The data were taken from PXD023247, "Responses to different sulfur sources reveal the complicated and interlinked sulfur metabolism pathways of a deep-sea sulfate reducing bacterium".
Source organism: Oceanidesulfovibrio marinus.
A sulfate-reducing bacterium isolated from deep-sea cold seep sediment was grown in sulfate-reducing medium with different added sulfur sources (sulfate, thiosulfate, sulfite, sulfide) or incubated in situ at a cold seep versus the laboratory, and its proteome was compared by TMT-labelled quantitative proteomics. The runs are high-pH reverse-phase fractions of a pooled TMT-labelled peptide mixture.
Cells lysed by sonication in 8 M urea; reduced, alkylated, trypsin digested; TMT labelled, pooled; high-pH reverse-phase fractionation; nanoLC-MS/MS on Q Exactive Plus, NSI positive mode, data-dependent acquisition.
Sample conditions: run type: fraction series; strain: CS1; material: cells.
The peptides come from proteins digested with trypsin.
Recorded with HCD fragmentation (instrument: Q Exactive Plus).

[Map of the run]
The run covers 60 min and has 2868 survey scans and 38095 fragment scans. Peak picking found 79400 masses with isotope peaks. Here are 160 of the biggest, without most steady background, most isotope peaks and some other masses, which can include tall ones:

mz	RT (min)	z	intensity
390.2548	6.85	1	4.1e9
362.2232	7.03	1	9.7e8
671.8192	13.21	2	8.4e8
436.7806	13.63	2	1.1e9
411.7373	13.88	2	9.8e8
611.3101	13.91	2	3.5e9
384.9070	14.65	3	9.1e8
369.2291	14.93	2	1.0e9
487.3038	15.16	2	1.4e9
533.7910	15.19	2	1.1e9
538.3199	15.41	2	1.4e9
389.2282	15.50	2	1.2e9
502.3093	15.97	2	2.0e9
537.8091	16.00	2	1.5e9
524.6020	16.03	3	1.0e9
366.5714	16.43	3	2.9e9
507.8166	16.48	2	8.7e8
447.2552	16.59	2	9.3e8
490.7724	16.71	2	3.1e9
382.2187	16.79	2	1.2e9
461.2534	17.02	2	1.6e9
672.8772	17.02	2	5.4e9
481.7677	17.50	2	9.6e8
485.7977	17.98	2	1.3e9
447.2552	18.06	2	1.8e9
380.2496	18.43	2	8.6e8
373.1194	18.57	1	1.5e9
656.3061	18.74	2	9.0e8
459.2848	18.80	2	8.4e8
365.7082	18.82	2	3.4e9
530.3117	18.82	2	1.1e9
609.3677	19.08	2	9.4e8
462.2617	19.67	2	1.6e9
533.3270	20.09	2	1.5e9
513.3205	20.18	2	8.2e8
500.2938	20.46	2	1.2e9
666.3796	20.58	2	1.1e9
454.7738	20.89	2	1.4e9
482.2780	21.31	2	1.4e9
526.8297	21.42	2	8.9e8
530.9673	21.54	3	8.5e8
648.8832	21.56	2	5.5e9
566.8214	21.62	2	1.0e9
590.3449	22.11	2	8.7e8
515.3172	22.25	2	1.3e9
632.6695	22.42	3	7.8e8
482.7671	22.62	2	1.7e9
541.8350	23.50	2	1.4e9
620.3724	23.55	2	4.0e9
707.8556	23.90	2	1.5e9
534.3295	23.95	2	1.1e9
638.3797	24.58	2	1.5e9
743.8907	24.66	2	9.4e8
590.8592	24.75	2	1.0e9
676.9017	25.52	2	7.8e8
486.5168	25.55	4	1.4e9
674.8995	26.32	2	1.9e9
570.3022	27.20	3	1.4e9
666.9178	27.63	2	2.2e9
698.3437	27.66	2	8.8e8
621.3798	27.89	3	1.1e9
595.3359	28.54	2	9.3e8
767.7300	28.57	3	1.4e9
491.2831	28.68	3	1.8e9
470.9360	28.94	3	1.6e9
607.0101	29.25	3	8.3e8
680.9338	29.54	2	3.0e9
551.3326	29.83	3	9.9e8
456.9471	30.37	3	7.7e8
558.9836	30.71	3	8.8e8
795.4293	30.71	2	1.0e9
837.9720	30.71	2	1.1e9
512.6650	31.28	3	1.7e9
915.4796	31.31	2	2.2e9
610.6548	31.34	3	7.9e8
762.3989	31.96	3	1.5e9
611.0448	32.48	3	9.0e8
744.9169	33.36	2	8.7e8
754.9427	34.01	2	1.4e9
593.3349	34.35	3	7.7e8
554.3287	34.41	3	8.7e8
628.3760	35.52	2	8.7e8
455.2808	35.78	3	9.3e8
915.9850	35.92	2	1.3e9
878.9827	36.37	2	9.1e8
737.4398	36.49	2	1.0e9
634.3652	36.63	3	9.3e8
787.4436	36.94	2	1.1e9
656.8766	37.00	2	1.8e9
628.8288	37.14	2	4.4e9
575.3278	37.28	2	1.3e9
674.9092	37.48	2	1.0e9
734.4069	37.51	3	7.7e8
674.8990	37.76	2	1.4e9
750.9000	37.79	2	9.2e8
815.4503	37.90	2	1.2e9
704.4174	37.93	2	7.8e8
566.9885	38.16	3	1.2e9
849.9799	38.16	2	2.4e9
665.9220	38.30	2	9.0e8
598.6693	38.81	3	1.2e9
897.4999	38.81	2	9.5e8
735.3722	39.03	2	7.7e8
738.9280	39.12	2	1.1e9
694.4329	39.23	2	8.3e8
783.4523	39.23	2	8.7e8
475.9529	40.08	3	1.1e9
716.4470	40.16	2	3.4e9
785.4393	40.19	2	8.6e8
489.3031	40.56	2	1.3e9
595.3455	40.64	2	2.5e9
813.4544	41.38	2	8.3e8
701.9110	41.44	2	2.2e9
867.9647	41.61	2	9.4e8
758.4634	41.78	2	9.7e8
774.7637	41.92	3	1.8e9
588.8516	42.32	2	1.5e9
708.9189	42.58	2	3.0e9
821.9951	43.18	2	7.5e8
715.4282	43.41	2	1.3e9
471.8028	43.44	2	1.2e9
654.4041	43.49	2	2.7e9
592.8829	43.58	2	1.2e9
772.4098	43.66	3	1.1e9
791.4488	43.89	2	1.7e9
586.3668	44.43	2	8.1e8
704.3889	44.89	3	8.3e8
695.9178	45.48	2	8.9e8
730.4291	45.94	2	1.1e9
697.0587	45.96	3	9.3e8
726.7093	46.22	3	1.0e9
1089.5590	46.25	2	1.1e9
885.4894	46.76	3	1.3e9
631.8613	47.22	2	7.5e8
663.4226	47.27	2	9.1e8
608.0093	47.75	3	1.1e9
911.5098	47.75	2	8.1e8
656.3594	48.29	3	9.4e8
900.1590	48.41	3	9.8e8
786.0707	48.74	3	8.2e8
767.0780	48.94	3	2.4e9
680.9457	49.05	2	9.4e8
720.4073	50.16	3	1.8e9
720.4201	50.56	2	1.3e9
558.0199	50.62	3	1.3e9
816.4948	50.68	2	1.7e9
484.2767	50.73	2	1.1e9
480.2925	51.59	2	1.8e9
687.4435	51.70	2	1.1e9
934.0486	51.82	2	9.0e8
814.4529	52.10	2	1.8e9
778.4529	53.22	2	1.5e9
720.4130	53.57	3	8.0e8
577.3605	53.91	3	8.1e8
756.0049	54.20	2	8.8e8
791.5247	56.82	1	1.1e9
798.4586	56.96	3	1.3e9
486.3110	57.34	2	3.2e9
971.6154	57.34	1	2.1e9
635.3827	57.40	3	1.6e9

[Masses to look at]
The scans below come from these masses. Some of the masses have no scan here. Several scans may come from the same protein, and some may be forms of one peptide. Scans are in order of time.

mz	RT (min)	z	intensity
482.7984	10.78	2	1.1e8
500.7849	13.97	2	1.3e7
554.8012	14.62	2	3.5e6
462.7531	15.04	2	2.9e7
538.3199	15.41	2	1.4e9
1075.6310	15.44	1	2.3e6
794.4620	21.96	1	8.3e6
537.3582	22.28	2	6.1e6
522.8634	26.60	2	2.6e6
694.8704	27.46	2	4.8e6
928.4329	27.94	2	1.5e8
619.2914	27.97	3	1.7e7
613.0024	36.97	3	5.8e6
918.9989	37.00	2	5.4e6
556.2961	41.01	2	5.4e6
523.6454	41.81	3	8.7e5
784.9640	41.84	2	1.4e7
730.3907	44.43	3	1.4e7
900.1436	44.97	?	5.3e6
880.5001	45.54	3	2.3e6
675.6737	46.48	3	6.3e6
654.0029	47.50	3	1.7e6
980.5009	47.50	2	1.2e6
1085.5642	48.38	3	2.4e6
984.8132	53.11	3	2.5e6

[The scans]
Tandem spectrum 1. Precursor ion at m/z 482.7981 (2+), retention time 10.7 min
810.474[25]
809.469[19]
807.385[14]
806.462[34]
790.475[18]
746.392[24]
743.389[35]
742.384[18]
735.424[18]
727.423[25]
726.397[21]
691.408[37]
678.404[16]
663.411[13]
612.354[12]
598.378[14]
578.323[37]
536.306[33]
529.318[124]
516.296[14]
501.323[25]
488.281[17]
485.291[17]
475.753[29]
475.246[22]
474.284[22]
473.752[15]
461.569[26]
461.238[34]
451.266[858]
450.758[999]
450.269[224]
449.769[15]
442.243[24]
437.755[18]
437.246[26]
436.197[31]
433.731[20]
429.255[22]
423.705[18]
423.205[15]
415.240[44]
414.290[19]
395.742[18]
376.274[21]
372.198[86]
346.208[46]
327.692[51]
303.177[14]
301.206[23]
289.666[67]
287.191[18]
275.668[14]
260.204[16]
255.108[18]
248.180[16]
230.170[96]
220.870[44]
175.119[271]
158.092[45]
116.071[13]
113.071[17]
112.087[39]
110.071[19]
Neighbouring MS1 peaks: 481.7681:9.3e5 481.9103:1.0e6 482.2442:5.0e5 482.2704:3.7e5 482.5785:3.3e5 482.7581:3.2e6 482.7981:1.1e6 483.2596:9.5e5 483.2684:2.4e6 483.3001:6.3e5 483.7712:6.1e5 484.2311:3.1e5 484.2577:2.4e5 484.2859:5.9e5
Matched peaks: 175.119 = y1, 678.404 = y6, 287.191 = b1, 578.323 = b4, 289.666 = b4²⁺, 691.408 = b5, 346.208 = b5²⁺, 790.475 = b6, 395.742 = b6²⁺, 158.092 = y1-NH3, 663.411 = a5, 474.284 = parent-NH3²⁺, 110.071 = H immonium, 112.087 = R-NH3 immonium, 230.170 = tag ion
Peptide call: [TMT6plex]-GPGHLVR
P(correct): 90%
Protein: Ketol-acid reductoisomerase (NADP(+)) (ilvC, A0A6P1ZGI2)

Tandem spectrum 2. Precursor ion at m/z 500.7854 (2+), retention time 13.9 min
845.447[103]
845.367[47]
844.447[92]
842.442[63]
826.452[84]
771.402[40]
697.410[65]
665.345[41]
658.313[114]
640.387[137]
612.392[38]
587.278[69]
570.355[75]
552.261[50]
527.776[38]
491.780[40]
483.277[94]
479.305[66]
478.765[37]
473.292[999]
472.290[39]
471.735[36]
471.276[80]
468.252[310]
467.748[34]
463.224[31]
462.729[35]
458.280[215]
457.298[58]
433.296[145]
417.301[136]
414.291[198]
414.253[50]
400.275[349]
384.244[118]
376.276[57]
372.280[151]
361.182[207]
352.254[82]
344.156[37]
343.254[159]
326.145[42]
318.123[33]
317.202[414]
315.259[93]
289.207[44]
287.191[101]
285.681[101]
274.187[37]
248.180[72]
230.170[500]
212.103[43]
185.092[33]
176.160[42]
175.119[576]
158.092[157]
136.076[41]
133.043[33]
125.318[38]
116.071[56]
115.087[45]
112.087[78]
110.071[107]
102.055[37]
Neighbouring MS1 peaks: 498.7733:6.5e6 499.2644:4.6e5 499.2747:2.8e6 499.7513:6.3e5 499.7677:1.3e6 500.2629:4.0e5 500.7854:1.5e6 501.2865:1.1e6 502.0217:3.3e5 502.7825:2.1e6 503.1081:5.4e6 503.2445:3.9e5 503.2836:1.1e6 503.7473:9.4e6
Matched peaks: 175.119 = y1, 361.182 = y3, 587.278 = y5, 658.313 = y6, 343.254 = b1, 414.291 = b2, 640.387 = b4, 697.410 = b5, 826.452 = b6, 158.092 = y1-NH3, 344.156 = y3-NH3, 315.259 = a1, 612.392 = a4, 491.780 = parent-H2O²⁺, 102.055 = E immonium, 112.087 = R-NH3 immonium, 230.170 = tag ion
Peptide call: [TMT6plex]-IAPEGER
P(correct): 95%
Protein: Sulfide/dihydroorotate dehydrogenase-like FAD/NAD-binding protein (DQK91_19930, A0A6P1ZEJ7)

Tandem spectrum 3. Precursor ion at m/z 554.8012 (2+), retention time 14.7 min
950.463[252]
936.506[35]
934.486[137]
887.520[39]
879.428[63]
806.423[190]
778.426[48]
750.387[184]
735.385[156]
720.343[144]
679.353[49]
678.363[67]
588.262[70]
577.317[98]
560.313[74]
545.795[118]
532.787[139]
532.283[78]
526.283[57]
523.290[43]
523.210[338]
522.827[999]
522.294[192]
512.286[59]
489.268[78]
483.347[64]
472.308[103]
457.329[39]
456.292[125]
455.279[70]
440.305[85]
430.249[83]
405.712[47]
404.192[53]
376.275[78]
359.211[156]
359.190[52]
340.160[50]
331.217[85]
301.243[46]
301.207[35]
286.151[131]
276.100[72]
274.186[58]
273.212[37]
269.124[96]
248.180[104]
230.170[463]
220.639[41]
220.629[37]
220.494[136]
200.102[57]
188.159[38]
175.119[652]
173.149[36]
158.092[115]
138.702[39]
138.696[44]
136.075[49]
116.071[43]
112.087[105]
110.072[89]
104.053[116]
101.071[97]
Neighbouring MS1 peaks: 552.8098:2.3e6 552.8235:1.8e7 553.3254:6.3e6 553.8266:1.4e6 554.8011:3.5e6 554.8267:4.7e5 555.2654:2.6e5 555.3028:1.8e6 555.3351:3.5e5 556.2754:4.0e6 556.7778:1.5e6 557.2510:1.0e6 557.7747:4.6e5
Matched peaks: 175.119 = y1, 532.283 = y5, 679.353 = y6, 750.387 = y7, 359.211 = b1, 430.249 = b2, 577.317 = b3, 678.363 = b4, 735.385 = b5, 806.423 = b6, 934.486 = b7, 158.092 = y1-NH3, 286.151 = y2-NH3, 331.217 = a1, 778.426 = a6, 545.795 = parent-H2O²⁺, 101.071 = Q immonium, 112.087 = R-NH3 immonium, 230.170 = tag ion
Peptide call: [TMT6plex]-EAFTGAQR
P(correct): 99%
Protein: Sigma-54-dependent Fis family transcriptional regulator (DQK91_03110, A0A6P1ZKK7)

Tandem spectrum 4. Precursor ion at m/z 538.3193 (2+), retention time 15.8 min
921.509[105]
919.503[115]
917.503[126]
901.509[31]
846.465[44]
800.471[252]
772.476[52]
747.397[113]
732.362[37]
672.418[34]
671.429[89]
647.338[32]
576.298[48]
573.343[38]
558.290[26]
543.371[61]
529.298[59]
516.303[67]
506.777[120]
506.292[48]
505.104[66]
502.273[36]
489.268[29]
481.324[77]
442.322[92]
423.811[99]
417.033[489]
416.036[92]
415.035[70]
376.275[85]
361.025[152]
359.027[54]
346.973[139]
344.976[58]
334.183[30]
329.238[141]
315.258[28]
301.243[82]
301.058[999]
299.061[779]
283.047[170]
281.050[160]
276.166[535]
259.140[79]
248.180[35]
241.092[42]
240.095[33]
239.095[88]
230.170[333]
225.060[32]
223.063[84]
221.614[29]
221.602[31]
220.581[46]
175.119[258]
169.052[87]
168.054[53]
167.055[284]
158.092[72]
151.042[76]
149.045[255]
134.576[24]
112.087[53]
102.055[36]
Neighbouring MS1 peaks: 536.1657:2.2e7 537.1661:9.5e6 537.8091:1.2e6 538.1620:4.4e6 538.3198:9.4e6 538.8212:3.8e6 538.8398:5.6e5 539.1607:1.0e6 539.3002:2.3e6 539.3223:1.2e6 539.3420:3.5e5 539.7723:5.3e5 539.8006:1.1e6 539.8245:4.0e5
Matched peaks: 175.119 = y1, 276.166 = y2, 747.397 = y6, 329.238 = b1, 442.322 = b2, 543.371 = b3, 671.429 = b4, 800.471 = b5, 901.509 = b6, 158.092 = y1-NH3, 259.140 = y2-NH3, 301.243 = a1, 772.476 = a5, 102.055 = E immonium, 112.087 = R-NH3 immonium, 230.170 = tag ion
Peptide call: [TMT6plex]-VITQETR
P(correct): 99%
Protein: Ketol-acid reductoisomerase (NADP(+)) (ilvC, A0A6P1ZGI2)

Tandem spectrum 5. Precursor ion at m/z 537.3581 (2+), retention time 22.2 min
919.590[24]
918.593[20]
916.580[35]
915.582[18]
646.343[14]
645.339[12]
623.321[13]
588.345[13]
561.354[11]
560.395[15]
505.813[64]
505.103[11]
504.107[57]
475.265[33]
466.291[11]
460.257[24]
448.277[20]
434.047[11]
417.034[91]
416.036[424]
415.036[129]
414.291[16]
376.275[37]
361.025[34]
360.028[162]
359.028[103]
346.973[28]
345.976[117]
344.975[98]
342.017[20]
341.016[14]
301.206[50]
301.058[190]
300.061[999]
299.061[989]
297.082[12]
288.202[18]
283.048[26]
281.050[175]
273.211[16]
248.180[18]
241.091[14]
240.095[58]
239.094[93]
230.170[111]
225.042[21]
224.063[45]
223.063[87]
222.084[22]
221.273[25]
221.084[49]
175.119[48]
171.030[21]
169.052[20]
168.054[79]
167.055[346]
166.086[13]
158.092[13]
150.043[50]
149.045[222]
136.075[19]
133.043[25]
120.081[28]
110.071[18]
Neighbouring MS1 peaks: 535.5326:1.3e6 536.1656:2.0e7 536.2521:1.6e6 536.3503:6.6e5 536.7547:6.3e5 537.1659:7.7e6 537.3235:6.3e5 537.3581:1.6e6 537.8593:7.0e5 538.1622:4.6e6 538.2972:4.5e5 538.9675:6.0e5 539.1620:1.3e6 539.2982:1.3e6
Matched peaks: no assignments
Peptide call: no peptide assigned

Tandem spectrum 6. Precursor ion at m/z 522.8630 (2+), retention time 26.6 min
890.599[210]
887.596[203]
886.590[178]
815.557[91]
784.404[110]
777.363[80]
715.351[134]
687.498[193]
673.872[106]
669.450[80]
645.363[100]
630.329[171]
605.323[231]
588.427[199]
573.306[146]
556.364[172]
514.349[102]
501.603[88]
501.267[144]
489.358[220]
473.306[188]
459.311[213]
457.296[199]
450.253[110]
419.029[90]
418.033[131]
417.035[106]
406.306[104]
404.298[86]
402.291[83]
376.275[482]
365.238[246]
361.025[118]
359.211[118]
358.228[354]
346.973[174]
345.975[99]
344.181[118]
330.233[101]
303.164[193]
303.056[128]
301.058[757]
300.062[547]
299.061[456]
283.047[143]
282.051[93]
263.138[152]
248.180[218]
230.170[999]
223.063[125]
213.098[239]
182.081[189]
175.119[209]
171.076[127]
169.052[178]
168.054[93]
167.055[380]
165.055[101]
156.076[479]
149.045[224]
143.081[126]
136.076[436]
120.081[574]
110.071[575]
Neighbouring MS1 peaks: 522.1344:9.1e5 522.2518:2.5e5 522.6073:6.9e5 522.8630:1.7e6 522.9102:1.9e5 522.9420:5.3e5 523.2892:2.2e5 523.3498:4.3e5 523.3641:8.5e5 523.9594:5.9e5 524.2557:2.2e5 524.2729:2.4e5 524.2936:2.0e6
Matched peaks: no assignments
Peptide call: unidentified

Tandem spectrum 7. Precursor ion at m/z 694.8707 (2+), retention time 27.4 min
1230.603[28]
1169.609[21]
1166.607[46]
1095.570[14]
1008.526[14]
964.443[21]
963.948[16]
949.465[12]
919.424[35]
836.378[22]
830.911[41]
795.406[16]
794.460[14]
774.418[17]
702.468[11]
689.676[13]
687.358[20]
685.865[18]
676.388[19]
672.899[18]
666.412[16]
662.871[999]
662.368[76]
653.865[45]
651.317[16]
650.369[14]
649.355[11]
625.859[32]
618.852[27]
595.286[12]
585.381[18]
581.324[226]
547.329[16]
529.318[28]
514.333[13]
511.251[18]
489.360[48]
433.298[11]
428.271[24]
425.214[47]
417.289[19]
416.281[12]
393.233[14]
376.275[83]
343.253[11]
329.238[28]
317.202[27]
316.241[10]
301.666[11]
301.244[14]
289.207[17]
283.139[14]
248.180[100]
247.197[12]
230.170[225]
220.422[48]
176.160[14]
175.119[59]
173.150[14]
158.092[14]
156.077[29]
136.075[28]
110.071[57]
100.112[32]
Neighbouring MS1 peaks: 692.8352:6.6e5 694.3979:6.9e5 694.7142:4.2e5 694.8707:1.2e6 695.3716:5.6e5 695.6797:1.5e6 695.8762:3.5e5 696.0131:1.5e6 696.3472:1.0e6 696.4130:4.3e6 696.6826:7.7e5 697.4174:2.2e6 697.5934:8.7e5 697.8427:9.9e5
Matched peaks: 376.275 = y1, 489.360 = y2, 794.460 = y4, 317.202 = b1, 836.378 = b5-CH4SO, 949.465 = b6-CH4SO, 289.207 = a1, 662.871 = parent-CH4SO²⁺, 685.865 = parent-H2O²⁺, 230.170 = tag ion
Peptide call: [TMT6plex]-SMM[Oxidation]SW[Dioxidation]LK[TMT6plex]
P(correct): 25%
Also possible: [TMT6plex]-SM[Oxidation]MSW[Dioxidation]LK[TMT6plex] (10%)
Protein: Ketol-acid reductoisomerase (NADP(+)) (ilvC, A0A6P1ZGI2), if the peptide is right

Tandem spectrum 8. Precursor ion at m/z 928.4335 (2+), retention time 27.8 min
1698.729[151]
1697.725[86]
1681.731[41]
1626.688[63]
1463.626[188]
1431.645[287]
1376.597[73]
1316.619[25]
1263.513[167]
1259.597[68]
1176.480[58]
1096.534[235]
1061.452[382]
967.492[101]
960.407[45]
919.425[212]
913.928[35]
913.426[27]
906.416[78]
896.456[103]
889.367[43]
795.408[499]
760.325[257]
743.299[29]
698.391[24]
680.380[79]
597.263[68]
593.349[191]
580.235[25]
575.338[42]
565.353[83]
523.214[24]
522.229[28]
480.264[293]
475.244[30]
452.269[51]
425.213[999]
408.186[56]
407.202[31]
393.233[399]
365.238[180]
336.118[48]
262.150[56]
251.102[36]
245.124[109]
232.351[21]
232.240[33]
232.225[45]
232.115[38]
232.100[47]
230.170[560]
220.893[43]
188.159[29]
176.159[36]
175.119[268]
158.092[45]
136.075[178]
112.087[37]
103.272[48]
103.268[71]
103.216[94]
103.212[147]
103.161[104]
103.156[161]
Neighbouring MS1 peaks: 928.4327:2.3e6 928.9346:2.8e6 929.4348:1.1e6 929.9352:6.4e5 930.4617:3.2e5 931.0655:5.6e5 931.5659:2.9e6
Matched peaks: 175.119 = y1, 262.150 = y2, 425.213 = y3, 597.263 = y5, 760.325 = y6, 889.367 = y7, 960.407 = y8, 1061.452 = y9, 1176.480 = y10, 1263.513 = y11, 1376.597 = y12, 1463.626 = y13, 393.233 = b1, 480.264 = b2, 593.349 = b3, 680.380 = b4, 795.408 = b5, 896.456 = b6, 967.492 = b7, 1096.534 = b8, 1259.597 = b9, 1316.619 = b10, 1431.645 = b11, 1681.731 = b13, 158.092 = y1-NH3, 245.124 = y2-NH3, 407.202 = y3-H2O, 408.186 = y3-NH3, 522.229 = y4-H2O, 523.214 = y4-NH3, 580.235 = y5-NH3, 743.299 = y6-NH3, 575.338 = b3-H2O, 365.238 = a1, 452.269 = a2, 565.353 = a3, 919.425 = parent-H2O²⁺, 251.102 = internal YS, 336.118 = internal YGD, 112.087 = R-NH3 immonium, 136.075 = Y immonium, 230.170 = tag ion
Peptide call: [TMT6plex]-YSISDTAEYGDYSR
P(correct): 99%
Protein: Ketol-acid reductoisomerase (NADP(+)) (ilvC, A0A6P1ZGI2)

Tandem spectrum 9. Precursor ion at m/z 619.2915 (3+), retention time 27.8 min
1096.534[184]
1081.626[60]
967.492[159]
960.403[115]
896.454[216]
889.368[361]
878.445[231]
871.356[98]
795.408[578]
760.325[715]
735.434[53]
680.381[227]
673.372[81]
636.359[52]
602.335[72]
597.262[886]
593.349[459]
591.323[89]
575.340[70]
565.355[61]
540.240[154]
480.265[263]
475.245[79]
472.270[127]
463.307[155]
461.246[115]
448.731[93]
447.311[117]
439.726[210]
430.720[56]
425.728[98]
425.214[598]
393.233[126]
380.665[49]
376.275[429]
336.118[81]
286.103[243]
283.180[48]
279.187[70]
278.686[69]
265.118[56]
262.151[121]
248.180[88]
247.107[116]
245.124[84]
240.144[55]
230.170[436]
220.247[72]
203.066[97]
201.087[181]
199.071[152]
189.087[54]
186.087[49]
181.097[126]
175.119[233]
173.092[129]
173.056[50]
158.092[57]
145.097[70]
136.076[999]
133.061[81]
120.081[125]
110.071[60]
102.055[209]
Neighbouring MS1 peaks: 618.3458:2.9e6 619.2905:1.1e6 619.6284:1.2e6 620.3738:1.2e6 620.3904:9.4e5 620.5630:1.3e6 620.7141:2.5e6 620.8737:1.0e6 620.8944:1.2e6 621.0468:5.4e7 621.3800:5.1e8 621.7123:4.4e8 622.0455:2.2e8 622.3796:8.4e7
Same neutral mass as scan 8, at another charge and at about the same time. Recurring here: that scan's b8, y1, y2, y3, y5, y6, y7 and y8.
Matched peaks: 175.119 = y1, 262.151 = y2, 425.214 = y3, 540.240 = y4, 597.262 = y5, 760.325 = y6, 380.665 = y6²⁺, 889.368 = y7, 960.403 = y8, 393.233 = b1, 480.265 = b2, 593.349 = b3, 680.381 = b4, 795.408 = b5, 896.454 = b6, 967.492 = b7, 1096.534 = b8, 158.092 = y1-NH3, 245.124 = y2-NH3, 871.356 = y7-H2O, 575.340 = b3-H2O, 878.445 = b6-H2O, 565.355 = a3, 145.097 = internal TA-CO, 173.056 = internal GD, 173.092 = internal TA, 201.087 = internal AE, 203.066 = internal SD, 336.118 = internal YGD, 102.055 = E immonium, 136.076 = Y immonium, 230.170 = tag ion
Peptide call: [TMT6plex]-YSISDTAEYGDYSR
P(correct): 99%
Protein: Ketol-acid reductoisomerase (NADP(+)) (ilvC, A0A6P1ZGI2)

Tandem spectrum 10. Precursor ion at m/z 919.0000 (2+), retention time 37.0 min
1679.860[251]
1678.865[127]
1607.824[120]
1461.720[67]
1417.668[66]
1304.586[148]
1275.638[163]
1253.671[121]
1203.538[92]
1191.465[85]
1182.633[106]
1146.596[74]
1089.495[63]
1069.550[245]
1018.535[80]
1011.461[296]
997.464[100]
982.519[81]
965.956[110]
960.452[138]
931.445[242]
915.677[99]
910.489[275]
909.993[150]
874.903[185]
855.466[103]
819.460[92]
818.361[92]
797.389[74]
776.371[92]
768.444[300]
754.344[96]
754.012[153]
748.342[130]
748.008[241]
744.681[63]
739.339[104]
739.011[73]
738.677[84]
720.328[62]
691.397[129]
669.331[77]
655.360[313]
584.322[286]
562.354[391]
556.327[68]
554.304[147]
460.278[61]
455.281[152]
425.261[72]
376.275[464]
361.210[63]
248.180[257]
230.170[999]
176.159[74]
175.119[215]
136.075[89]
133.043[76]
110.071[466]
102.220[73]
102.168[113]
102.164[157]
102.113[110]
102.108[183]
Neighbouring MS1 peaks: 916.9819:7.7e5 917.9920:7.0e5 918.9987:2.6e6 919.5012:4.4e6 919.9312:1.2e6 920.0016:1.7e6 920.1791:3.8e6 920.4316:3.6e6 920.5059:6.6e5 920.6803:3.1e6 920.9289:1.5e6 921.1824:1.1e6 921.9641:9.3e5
Matched peaks: 376.275 = y1, 562.354 = y2, 691.397 = y3, 819.460 = y4, 982.519 = y5, 1069.550 = y6, 1182.633 = y7, 1253.671 = y8, 455.281 = b2, 584.322 = b3, 655.360 = b4, 768.444 = b5, 1018.535 = b7, 1146.596 = b8, 1275.638 = b9, 1461.720 = b10, 556.327 = a3, 909.993 = parent-H2O²⁺, 910.489 = parent-NH3²⁺, 136.075 = Y immonium, 230.170 = tag ion
Peptide call: [TMT6plex]-PQEAISYQEWK[TMT6plex]
P(correct): 99%
Protein: Sulfide/dihydroorotate dehydrogenase-like FAD/NAD-binding protein (DQK91_19930, A0A6P1ZEJ7)

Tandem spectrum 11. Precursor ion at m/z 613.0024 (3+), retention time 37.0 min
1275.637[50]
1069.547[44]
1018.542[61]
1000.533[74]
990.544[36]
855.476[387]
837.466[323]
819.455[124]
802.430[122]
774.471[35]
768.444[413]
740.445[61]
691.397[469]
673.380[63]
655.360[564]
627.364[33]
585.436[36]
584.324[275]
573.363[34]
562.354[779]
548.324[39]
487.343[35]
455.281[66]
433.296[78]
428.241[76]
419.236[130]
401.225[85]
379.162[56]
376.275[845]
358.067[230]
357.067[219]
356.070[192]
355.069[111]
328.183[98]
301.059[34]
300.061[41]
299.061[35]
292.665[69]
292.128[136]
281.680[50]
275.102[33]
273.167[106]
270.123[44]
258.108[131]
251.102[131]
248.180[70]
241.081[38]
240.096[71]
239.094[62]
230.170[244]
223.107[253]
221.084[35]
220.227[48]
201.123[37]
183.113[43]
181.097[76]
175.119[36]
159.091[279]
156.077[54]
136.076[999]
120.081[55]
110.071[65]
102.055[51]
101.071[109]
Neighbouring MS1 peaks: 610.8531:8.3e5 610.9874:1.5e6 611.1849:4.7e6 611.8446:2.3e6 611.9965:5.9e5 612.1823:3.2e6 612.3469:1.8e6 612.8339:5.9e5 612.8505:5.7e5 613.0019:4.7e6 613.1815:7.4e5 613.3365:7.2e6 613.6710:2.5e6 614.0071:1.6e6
Same neutral mass as scan 10, in a different charge state and at about the same time. Recurring here: that scan's b5, b7, b9, y1, y2, y3, y4 and y6.
Matched peaks: 376.275 = y1, 562.354 = y2, 281.680 = y2²⁺, 691.397 = y3, 819.455 = y4, 1069.547 = y6, 455.281 = b2, 584.324 = b3, 655.360 = b4, 768.444 = b5, 855.476 = b6, 1018.542 = b7, 1275.637 = b9, 273.167 = y2-NH3²⁺, 673.380 = y3-H2O, 802.430 = y4-NH3, 401.225 = y4-H2O²⁺, 837.466 = b6-H2O, 1000.533 = b7-H2O, 627.364 = a4, 740.445 = a5, 990.544 = a7, 183.113 = internal IS-H2O, 201.123 = internal IS, 223.107 = internal SY-CO, 240.096 = internal QE-H2O, 251.102 = internal SY, 258.108 = internal QE, 292.128 = internal YQ, 379.162 = internal SYQ, 101.071 = Q immonium, 102.055 = E immonium, 136.076 = Y immonium, 159.091 = W immonium, 230.170 = tag ion
Peptide call: [TMT6plex]-PQEAISYQEWK[TMT6plex]
P(correct): 99%
Protein: Sulfide/dihydroorotate dehydrogenase-like FAD/NAD-binding protein (DQK91_19930, A0A6P1ZEJ7)

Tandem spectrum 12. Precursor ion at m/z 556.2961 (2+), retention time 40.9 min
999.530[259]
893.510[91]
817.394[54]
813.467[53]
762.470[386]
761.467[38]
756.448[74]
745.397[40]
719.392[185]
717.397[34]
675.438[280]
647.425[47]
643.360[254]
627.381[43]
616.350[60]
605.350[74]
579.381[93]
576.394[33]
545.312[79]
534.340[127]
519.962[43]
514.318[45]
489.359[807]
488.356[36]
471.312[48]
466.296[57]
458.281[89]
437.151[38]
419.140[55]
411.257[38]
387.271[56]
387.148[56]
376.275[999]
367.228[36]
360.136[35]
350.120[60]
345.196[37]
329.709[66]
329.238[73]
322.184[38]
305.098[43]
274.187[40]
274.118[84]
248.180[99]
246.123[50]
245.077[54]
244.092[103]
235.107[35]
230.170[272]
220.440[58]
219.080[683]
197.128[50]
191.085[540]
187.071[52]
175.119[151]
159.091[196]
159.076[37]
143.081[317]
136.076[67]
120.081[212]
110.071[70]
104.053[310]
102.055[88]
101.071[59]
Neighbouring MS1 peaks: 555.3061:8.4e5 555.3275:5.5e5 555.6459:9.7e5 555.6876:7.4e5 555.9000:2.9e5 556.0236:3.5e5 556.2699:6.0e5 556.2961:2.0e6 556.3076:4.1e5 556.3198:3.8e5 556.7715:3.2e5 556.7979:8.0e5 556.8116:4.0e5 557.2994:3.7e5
Matched peaks: 376.275 = y1, 489.359 = y2, 675.438 = y3, 762.470 = y4, 893.510 = y5, 219.080 = b2, 350.120 = b3, 437.151 = b4, 419.140 = b4-H2O, 191.085 = a2, 246.123 = internal SW-CO, 274.118 = internal SW, 104.053 = M immonium, 159.091 = W immonium, 230.170 = tag ion
Peptide call: SMMSWLK[TMT6plex]
P(correct): 95%
Protein: Ketol-acid reductoisomerase (NADP(+)) (ilvC, A0A6P1ZGI2)

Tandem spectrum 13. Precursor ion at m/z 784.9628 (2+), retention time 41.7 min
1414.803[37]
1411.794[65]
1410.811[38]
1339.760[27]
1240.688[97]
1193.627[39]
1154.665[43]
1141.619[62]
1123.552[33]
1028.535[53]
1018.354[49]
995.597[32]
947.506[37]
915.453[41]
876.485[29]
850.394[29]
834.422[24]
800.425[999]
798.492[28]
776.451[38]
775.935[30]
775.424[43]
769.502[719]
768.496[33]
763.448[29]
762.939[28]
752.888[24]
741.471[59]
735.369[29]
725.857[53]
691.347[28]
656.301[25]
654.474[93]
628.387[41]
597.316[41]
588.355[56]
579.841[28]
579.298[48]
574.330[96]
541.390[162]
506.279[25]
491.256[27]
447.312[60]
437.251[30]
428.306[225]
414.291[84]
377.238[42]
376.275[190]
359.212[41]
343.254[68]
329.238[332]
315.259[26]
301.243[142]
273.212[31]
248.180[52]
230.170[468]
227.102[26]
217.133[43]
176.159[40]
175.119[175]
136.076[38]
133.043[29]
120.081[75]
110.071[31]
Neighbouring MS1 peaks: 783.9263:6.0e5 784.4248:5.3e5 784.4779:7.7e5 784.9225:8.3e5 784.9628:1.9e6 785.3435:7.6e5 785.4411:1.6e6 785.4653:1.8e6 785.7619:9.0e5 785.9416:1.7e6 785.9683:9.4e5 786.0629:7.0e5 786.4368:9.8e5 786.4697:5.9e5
Matched peaks: 175.119 = y1, 574.330 = y5, 800.425 = y7, 915.453 = y8, 1028.535 = y9, 1141.619 = y10, 1240.688 = y11, 329.238 = b1, 428.306 = b2, 541.390 = b3, 654.474 = b4, 769.502 = b5, 995.597 = b7, 301.243 = a1, 776.451 = parent-NH3²⁺, 227.102 = internal PE, 230.170 = tag ion
Peptide call: [TMT6plex]-VVILDPEQGTIR
P(correct): 99%
Protein: Xylulose kinase (xylB, A0ABX6NFZ9)

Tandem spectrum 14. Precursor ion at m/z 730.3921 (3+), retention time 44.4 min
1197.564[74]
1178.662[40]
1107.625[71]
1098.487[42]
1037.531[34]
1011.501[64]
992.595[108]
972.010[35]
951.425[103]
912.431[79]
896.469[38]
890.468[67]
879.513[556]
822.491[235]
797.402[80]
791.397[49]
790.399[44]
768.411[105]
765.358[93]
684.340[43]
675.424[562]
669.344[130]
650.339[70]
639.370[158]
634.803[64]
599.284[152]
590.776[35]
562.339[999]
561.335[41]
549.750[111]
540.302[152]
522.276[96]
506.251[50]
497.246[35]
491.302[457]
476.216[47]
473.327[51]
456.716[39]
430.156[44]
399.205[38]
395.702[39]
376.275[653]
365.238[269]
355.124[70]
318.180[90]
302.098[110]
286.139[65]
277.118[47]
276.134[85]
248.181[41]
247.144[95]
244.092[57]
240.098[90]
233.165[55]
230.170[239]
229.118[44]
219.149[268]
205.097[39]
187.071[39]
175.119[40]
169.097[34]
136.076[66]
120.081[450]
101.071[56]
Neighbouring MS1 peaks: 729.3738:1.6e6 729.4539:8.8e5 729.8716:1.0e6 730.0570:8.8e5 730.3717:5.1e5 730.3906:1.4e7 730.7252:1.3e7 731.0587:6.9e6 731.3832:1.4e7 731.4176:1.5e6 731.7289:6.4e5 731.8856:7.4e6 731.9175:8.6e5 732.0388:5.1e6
Matched peaks: 376.275 = y1, 491.302 = y2, 562.339 = y3, 675.424 = y4, 822.491 = y5, 879.513 = y6, 992.595 = y7, 1107.625 = y8, 1178.662 = y9, 639.370 = b3, 768.411 = b4, 896.469 = b5, 1011.501 = b6, 1197.564 = b8, 187.071 = internal DA, 205.097 = internal GF, 229.118 = internal DL, 244.092 = internal QD, 286.139 = internal DLG, 302.098 = internal DAD, 318.180 = internal LGF, 430.156 = internal QDAD, 101.071 = Q immonium, 120.081 = F immonium, 136.076 = Y immonium, 230.170 = tag ion
Peptide call: [TMT6plex]-VFYEQDADLGFLADK[TMT6plex]
P(correct): 99%
Protein: Ketol-acid reductoisomerase (NADP(+)) (ilvC, A0A6P1ZGI2)

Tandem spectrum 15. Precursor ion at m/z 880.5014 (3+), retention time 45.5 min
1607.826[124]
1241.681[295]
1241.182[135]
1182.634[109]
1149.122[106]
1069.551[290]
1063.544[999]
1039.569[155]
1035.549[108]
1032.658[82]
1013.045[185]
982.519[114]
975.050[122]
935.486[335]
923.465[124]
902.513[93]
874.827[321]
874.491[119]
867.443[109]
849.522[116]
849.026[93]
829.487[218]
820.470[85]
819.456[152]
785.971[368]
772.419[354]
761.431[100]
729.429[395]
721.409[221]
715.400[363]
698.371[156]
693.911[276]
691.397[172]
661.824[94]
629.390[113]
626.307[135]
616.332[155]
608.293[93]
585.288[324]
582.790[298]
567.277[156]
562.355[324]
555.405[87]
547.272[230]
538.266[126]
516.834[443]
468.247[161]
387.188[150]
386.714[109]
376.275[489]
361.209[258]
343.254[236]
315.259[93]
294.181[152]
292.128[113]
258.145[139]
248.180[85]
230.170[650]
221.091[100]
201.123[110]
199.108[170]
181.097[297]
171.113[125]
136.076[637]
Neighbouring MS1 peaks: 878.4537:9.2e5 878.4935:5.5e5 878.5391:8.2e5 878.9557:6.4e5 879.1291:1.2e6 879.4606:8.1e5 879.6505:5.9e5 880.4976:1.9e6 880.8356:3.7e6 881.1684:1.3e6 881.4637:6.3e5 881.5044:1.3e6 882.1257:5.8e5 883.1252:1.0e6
Against scan 10, this peptide measures about 802.50 Da heavier. Recurring here: that scan's y1, y2, y3, y4, y5, y6 and y7.
Matched peaks: 376.275 = y1, 562.355 = y2, 691.397 = y3, 819.456 = y4, 982.519 = y5, 1069.551 = y6, 1182.634 = y7, 1607.826 = y11, 1149.122 = y15²⁺, 343.254 = b1, 1032.658 = b5, 516.834 = b5²⁺, 629.390 = b7²⁺, 693.911 = b8²⁺, 729.429 = b9²⁺, 785.971 = b10²⁺, 829.487 = b11²⁺, 975.050 = b13²⁺, 1039.569 = b14²⁺, 902.513 = b12-NH3²⁺, 315.259 = a1, 874.491 = parent-H2O³⁺, 874.827 = parent-NH3³⁺, 201.123 = internal IS, 292.128 = internal YQ, 136.076 = Y immonium, 230.170 = tag ion
Peptide call: [TMT6plex]-LNAFK[TMT6plex]PQEAISYQEWK[TMT6plex]
P(correct): 99%
Protein: Sulfide/dihydroorotate dehydrogenase-like FAD/NAD-binding protein (DQK91_19930, A0A6P1ZEJ7)

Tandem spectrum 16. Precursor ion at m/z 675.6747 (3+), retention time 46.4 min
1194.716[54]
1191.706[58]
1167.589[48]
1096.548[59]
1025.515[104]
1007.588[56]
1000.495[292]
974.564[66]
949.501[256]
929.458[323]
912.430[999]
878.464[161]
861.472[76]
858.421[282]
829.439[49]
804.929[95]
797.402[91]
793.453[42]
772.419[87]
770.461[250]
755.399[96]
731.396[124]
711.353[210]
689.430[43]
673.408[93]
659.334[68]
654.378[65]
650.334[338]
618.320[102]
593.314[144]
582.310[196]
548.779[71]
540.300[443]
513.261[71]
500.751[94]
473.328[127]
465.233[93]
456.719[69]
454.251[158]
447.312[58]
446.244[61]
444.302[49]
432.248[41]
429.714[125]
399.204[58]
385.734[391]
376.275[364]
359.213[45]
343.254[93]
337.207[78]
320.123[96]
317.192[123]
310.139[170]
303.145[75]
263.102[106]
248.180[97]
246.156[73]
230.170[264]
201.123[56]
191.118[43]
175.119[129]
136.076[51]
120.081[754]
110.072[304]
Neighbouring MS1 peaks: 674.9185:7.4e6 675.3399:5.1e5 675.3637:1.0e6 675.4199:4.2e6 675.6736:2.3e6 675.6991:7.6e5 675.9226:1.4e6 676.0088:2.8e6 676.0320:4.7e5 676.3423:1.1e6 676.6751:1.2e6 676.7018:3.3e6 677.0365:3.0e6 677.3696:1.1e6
Matched peaks: 175.119 = y1, 246.156 = y2, 317.192 = y3, 454.251 = y4, 582.310 = y5, 711.353 = y6, 858.421 = y7, 429.714 = y7²⁺, 929.458 = y8, 465.233 = y8²⁺, 1000.495 = y9, 500.751 = y9²⁺, 359.213 = b1, 446.244 = b2, 593.314 = b3, 650.334 = b4, 797.402 = b5, 912.430 = b6, 1025.515 = b7, 1096.548 = b8, 1167.589 = b9, 456.719 = y8-NH3²⁺, 548.779 = y10-NH3²⁺, 263.102 = internal FD, 320.123 = internal GFD, 110.072 = H immonium, 120.081 = F immonium, 230.170 = tag ion
Peptide call: [TMT6plex]-ESFGFDIAAFEQHAAR
P(correct): 99%
Protein: Xylulose kinase (xylB, A0ABX6NFZ9)

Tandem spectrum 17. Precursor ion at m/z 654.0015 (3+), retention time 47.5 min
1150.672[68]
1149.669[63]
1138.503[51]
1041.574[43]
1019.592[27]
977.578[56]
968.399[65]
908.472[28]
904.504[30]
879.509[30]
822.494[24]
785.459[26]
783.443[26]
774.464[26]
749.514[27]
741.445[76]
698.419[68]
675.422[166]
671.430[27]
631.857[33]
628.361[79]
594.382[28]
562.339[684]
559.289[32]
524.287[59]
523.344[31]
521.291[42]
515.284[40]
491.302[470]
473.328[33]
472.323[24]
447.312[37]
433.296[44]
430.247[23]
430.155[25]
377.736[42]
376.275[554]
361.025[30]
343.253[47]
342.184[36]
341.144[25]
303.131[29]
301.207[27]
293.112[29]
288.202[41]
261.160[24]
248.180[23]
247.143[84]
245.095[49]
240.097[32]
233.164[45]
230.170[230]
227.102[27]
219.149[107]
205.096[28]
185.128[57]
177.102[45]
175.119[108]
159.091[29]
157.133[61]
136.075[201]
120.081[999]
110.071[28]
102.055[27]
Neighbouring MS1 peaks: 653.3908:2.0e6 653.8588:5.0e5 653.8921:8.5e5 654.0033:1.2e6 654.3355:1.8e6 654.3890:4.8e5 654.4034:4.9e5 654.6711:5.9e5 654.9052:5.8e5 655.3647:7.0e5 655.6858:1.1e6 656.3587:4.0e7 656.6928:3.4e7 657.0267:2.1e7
Against scan 14, this peptide measures about 229.17 Da lighter. Shared peaks include that scan's y1, y2, y3, y4, y5 and y6. Moved by the same mass: that scan's b8 to 968.399.
Matched peaks: 376.275 = y1, 491.302 = y2, 562.339 = y3, 675.422 = y4, 822.494 = y5, 879.509 = y6, 247.143 = b2, 968.399 = b8, 1138.503 = b10, 219.149 = a2, 157.133 = internal LA-CO, 177.102 = internal GF-CO, 185.128 = internal LA, 205.096 = internal GF, 233.164 = internal FL-CO, 261.160 = internal FL, 293.112 = internal YE, 430.155 = internal QDAD, 102.055 = E immonium, 120.081 = F immonium, 136.075 = Y immonium, 230.170 = tag ion
Peptide call: VFYEQDADLGFLADK[TMT6plex]
P(correct): 99%
Protein: Ketol-acid reductoisomerase (NADP(+)) (ilvC, A0A6P1ZGI2)

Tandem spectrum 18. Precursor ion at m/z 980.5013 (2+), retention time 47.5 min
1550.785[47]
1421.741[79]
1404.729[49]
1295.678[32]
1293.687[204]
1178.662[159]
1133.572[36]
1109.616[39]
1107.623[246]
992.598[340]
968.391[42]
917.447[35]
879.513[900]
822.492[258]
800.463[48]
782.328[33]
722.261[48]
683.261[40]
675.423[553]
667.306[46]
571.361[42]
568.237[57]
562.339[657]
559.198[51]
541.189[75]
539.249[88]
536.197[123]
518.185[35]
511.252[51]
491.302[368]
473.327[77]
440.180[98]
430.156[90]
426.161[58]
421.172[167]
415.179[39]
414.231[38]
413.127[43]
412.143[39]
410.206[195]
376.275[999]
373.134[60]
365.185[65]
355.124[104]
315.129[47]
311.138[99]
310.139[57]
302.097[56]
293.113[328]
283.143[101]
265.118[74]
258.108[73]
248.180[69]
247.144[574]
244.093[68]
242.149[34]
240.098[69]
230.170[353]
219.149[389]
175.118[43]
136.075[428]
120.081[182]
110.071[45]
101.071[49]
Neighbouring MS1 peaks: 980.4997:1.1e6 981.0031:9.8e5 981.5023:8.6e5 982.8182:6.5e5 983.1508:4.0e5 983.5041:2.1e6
The same neutral mass as scan 17, at another charge and at about the same time. Recurring here: scan 17's b2, b8, y1, y2, y3, y4, y5 and y6.
Matched peaks: 376.275 = y1, 491.302 = y2, 562.339 = y3, 675.423 = y4, 822.492 = y5, 879.513 = y6, 992.598 = y7, 1107.623 = y8, 1178.662 = y9, 1293.687 = y10, 1421.741 = y11, 1550.785 = y12, 247.144 = b2, 410.206 = b3, 539.249 = b4, 667.306 = b5, 782.328 = b6, 968.391 = b8, 1404.729 = y11-NH3, 219.149 = a2, 511.252 = a4, 240.098 = internal EQ-H2O, 244.093 = internal QD, 258.108 = internal EQ, 265.118 = internal YE-CO, 283.143 = internal FY-CO, 293.113 = internal YE, 302.097 = internal DAD, 311.138 = internal FY, 315.129 = internal QDA, 355.124 = internal EQD-H2O, 373.134 = internal EQD, 415.179 = internal DADL, 421.172 = internal YEQ, 430.156 = internal QDAD, 440.180 = internal FYE, 536.197 = internal YEQD, 568.237 = internal FYEQ, 101.071 = Q immonium, 120.081 = F immonium, 136.075 = Y immonium, 230.170 = tag ion
Peptide call: VFYEQDADLGFLADK[TMT6plex]
P(correct): 99%
Protein: Ketol-acid reductoisomerase (NADP(+)) (ilvC, A0A6P1ZGI2)

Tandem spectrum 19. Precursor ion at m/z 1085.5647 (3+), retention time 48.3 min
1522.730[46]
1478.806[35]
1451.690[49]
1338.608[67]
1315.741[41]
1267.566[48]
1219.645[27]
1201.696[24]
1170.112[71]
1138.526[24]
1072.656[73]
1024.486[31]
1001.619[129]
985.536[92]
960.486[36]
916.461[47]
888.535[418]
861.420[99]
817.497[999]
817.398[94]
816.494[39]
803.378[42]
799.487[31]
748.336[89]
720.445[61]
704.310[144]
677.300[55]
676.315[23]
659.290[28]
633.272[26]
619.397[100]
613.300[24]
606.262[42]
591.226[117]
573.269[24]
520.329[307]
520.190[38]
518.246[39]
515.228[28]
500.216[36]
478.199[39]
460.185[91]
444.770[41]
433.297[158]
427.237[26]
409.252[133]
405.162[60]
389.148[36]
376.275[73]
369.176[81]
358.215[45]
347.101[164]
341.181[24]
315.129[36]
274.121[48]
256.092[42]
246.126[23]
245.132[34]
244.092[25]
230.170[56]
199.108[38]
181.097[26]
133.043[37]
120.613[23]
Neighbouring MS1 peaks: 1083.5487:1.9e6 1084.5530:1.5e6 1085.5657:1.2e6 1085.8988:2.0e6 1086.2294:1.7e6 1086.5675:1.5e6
Matched peaks: 376.275 = y1, 433.297 = y2, 520.329 = y3, 619.397 = y4, 720.445 = y5, 817.497 = y6, 409.252 = y6²⁺, 888.535 = y7, 444.770 = y7²⁺, 1001.619 = y8, 1072.656 = y9, 1201.696 = y10, 1315.741 = y11, 1478.806 = y12, 1170.112 = y20²⁺, 1219.645 = y21²⁺, 347.101 = b3, 460.185 = b4, 591.226 = b5, 704.310 = b6, 817.398 = b7, 916.461 = b8, 799.487 = y6-H2O, 676.315 = a6, 181.097 = internal PT-H2O, 199.108 = internal PT, 244.092 = internal DQ, 245.132 = internal IM, 246.126 = internal C[Carbamidomethyl]I-CO, 274.121 = internal C[Carbamidomethyl]I, 315.129 = internal NEA, 358.215 = internal IMI, 389.148 = internal DC[Carbamidomethyl]I, 405.162 = internal C[Carbamidomethyl]IM, 518.246 = internal C[Carbamidomethyl]IMI, 520.190 = internal DC[Carbamidomethyl]IM, 606.262 = internal PDQHQ, 677.300 = internal PDQHQA, 133.043 = C(cam) immonium, 230.170 = tag ion
Peptide call: ADC[Carbamidomethyl]IMILVPDQHQAAIYNEAIAPTVSGK[TMT6plex]
P(correct): 99%
Protein: Ketol-acid reductoisomerase (NADP(+)) (ilvC, A0A6P1ZGI2)

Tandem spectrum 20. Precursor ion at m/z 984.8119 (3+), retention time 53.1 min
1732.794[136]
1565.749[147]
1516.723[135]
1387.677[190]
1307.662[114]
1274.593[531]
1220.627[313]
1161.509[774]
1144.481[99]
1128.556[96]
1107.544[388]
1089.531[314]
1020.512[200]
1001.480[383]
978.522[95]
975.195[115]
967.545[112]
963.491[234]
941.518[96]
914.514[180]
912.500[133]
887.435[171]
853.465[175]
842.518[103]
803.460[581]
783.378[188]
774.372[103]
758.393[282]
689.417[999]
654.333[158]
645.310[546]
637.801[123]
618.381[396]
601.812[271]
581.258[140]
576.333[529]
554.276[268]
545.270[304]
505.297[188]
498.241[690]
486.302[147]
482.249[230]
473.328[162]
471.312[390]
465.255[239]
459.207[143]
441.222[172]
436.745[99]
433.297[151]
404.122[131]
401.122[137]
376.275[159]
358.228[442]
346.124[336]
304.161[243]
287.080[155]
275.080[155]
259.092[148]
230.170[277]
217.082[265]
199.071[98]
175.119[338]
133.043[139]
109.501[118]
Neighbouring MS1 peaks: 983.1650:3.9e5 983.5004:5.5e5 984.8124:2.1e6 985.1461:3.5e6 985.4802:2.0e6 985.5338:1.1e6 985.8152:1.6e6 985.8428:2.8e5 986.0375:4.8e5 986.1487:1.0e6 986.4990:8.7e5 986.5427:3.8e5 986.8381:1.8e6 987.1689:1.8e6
Matched peaks: 175.119 = y1, 304.161 = y2, 441.222 = y3, 498.241 = y4, 645.310 = y5, 758.393 = y6, 887.435 = y7, 1001.480 = y8, 1161.509 = y9, 581.258 = y9²⁺, 1274.593 = y10, 637.801 = y10²⁺, 1387.677 = y11, 1516.723 = y12, 1732.794 = y14, 358.228 = b1, 505.297 = b2, 576.333 = b3, 689.417 = b4, 803.460 = b5, 963.491 = b6, 1020.512 = b7, 1107.544 = b8, 1220.627 = b9, 1307.662 = b10, 1565.749 = b12, 1144.481 = y9-NH3, 1089.531 = b8-H2O, 199.071 = internal SE-H2O, 217.082 = internal SE, 259.092 = internal EE, 275.080 = internal NC[Carbamidomethyl], 346.124 = internal SEE, 404.122 = internal C[Carbamidomethyl]NE, 459.207 = internal LSEE, 133.043 = C(cam) immonium, 230.170 = tag ion
Peptide call: [TMT6plex]-QFAINC[Carbamidomethyl]GSLSEELLC[Carbamidomethyl]NELFGHER
P(correct): 99%
Protein: Sigma-54-dependent Fis family transcriptional regulator (DQK91_03110, A0A6P1ZKK7)

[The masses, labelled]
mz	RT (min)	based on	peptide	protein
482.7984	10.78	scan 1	[TMT6plex]-GPGHLVR	ilvC
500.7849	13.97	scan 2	[TMT6plex]-IAPEGER	Sulfide/dihydroorotate dehydrogenase-like FAD/NAD-binding protein (A0A6P1ZEJ7)
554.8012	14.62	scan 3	[TMT6plex]-EAFTGAQR	Sigma-54-dependent Fis family transcriptional regulator (A0A6P1ZKK7)
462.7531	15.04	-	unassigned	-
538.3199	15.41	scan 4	[TMT6plex]-VITQETR	ilvC
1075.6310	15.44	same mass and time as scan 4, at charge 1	[TMT6plex]-VITQETR	ilvC
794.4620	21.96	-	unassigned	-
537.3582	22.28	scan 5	unassigned	-
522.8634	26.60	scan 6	unassigned	-
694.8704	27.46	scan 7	[TMT6plex]-SMM[Oxidation]SW[Dioxidation]LK[TMT6plex] (only a guess)	ilvC, if the peptide is right
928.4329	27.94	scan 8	[TMT6plex]-YSISDTAEYGDYSR	ilvC
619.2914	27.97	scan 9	[TMT6plex]-YSISDTAEYGDYSR	ilvC
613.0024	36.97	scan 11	[TMT6plex]-PQEAISYQEWK[TMT6plex]	Sulfide/dihydroorotate dehydrogenase-like FAD/NAD-binding protein (A0A6P1ZEJ7)
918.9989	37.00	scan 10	[TMT6plex]-PQEAISYQEWK[TMT6plex]	Sulfide/dihydroorotate dehydrogenase-like FAD/NAD-binding protein (A0A6P1ZEJ7)
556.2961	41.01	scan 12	SMMSWLK[TMT6plex]	ilvC
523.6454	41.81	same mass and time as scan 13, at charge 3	[TMT6plex]-VVILDPEQGTIR	xylB
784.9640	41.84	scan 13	[TMT6plex]-VVILDPEQGTIR	xylB
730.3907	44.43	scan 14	[TMT6plex]-VFYEQDADLGFLADK[TMT6plex]	ilvC
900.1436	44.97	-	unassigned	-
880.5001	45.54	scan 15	[TMT6plex]-LNAFK[TMT6plex]PQEAISYQEWK[TMT6plex]	Sulfide/dihydroorotate dehydrogenase-like FAD/NAD-binding protein (A0A6P1ZEJ7)
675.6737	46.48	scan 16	[TMT6plex]-ESFGFDIAAFEQHAAR	xylB
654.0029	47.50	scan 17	VFYEQDADLGFLADK[TMT6plex]	ilvC
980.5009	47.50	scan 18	VFYEQDADLGFLADK[TMT6plex]	ilvC
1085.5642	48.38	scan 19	ADC[Carbamidomethyl]IMILVPDQHQAAIYNEAIAPTVSGK[TMT6plex]	ilvC
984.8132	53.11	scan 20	[TMT6plex]-QFAINC[Carbamidomethyl]GSLSEELLC[Carbamidomethyl]NELFGHER	Sigma-54-dependent Fis family transcriptional regulator (A0A6P1ZKK7)

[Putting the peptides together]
- Scans 1, 4, 8, 9, 12, 14, 17, 18 and 19: 6 peptides of Ketol-acid reductoisomerase (NADP(+)) (ilvC, A0A6P1ZGI2). These scans cover residues 3-17, 73-100, 130-136, 247-260, 264-270 and 321-327 of its 328 residues. Scan 7 may belong here too.
- Scans 2, 10, 11 and 15: 3 peptides of Sulfide/dihydroorotate dehydrogenase-like FAD/NAD-binding protein (DQK91_19930, A0A6P1ZEJ7). These scans cover residues 46-52 and 265-280 of its 285 residues.
- Scans 3 and 20: 2 peptides of Sigma-54-dependent Fis family transcriptional regulator (DQK91_03110, A0A6P1ZKK7). These scans cover residues 196-226 of its 458 residues.
- Scans 13 and 16: 2 peptides of Xylulose kinase (xylB, A0ABX6NFZ9). These scans cover residues 14-25 and 312-327 of its 497 residues.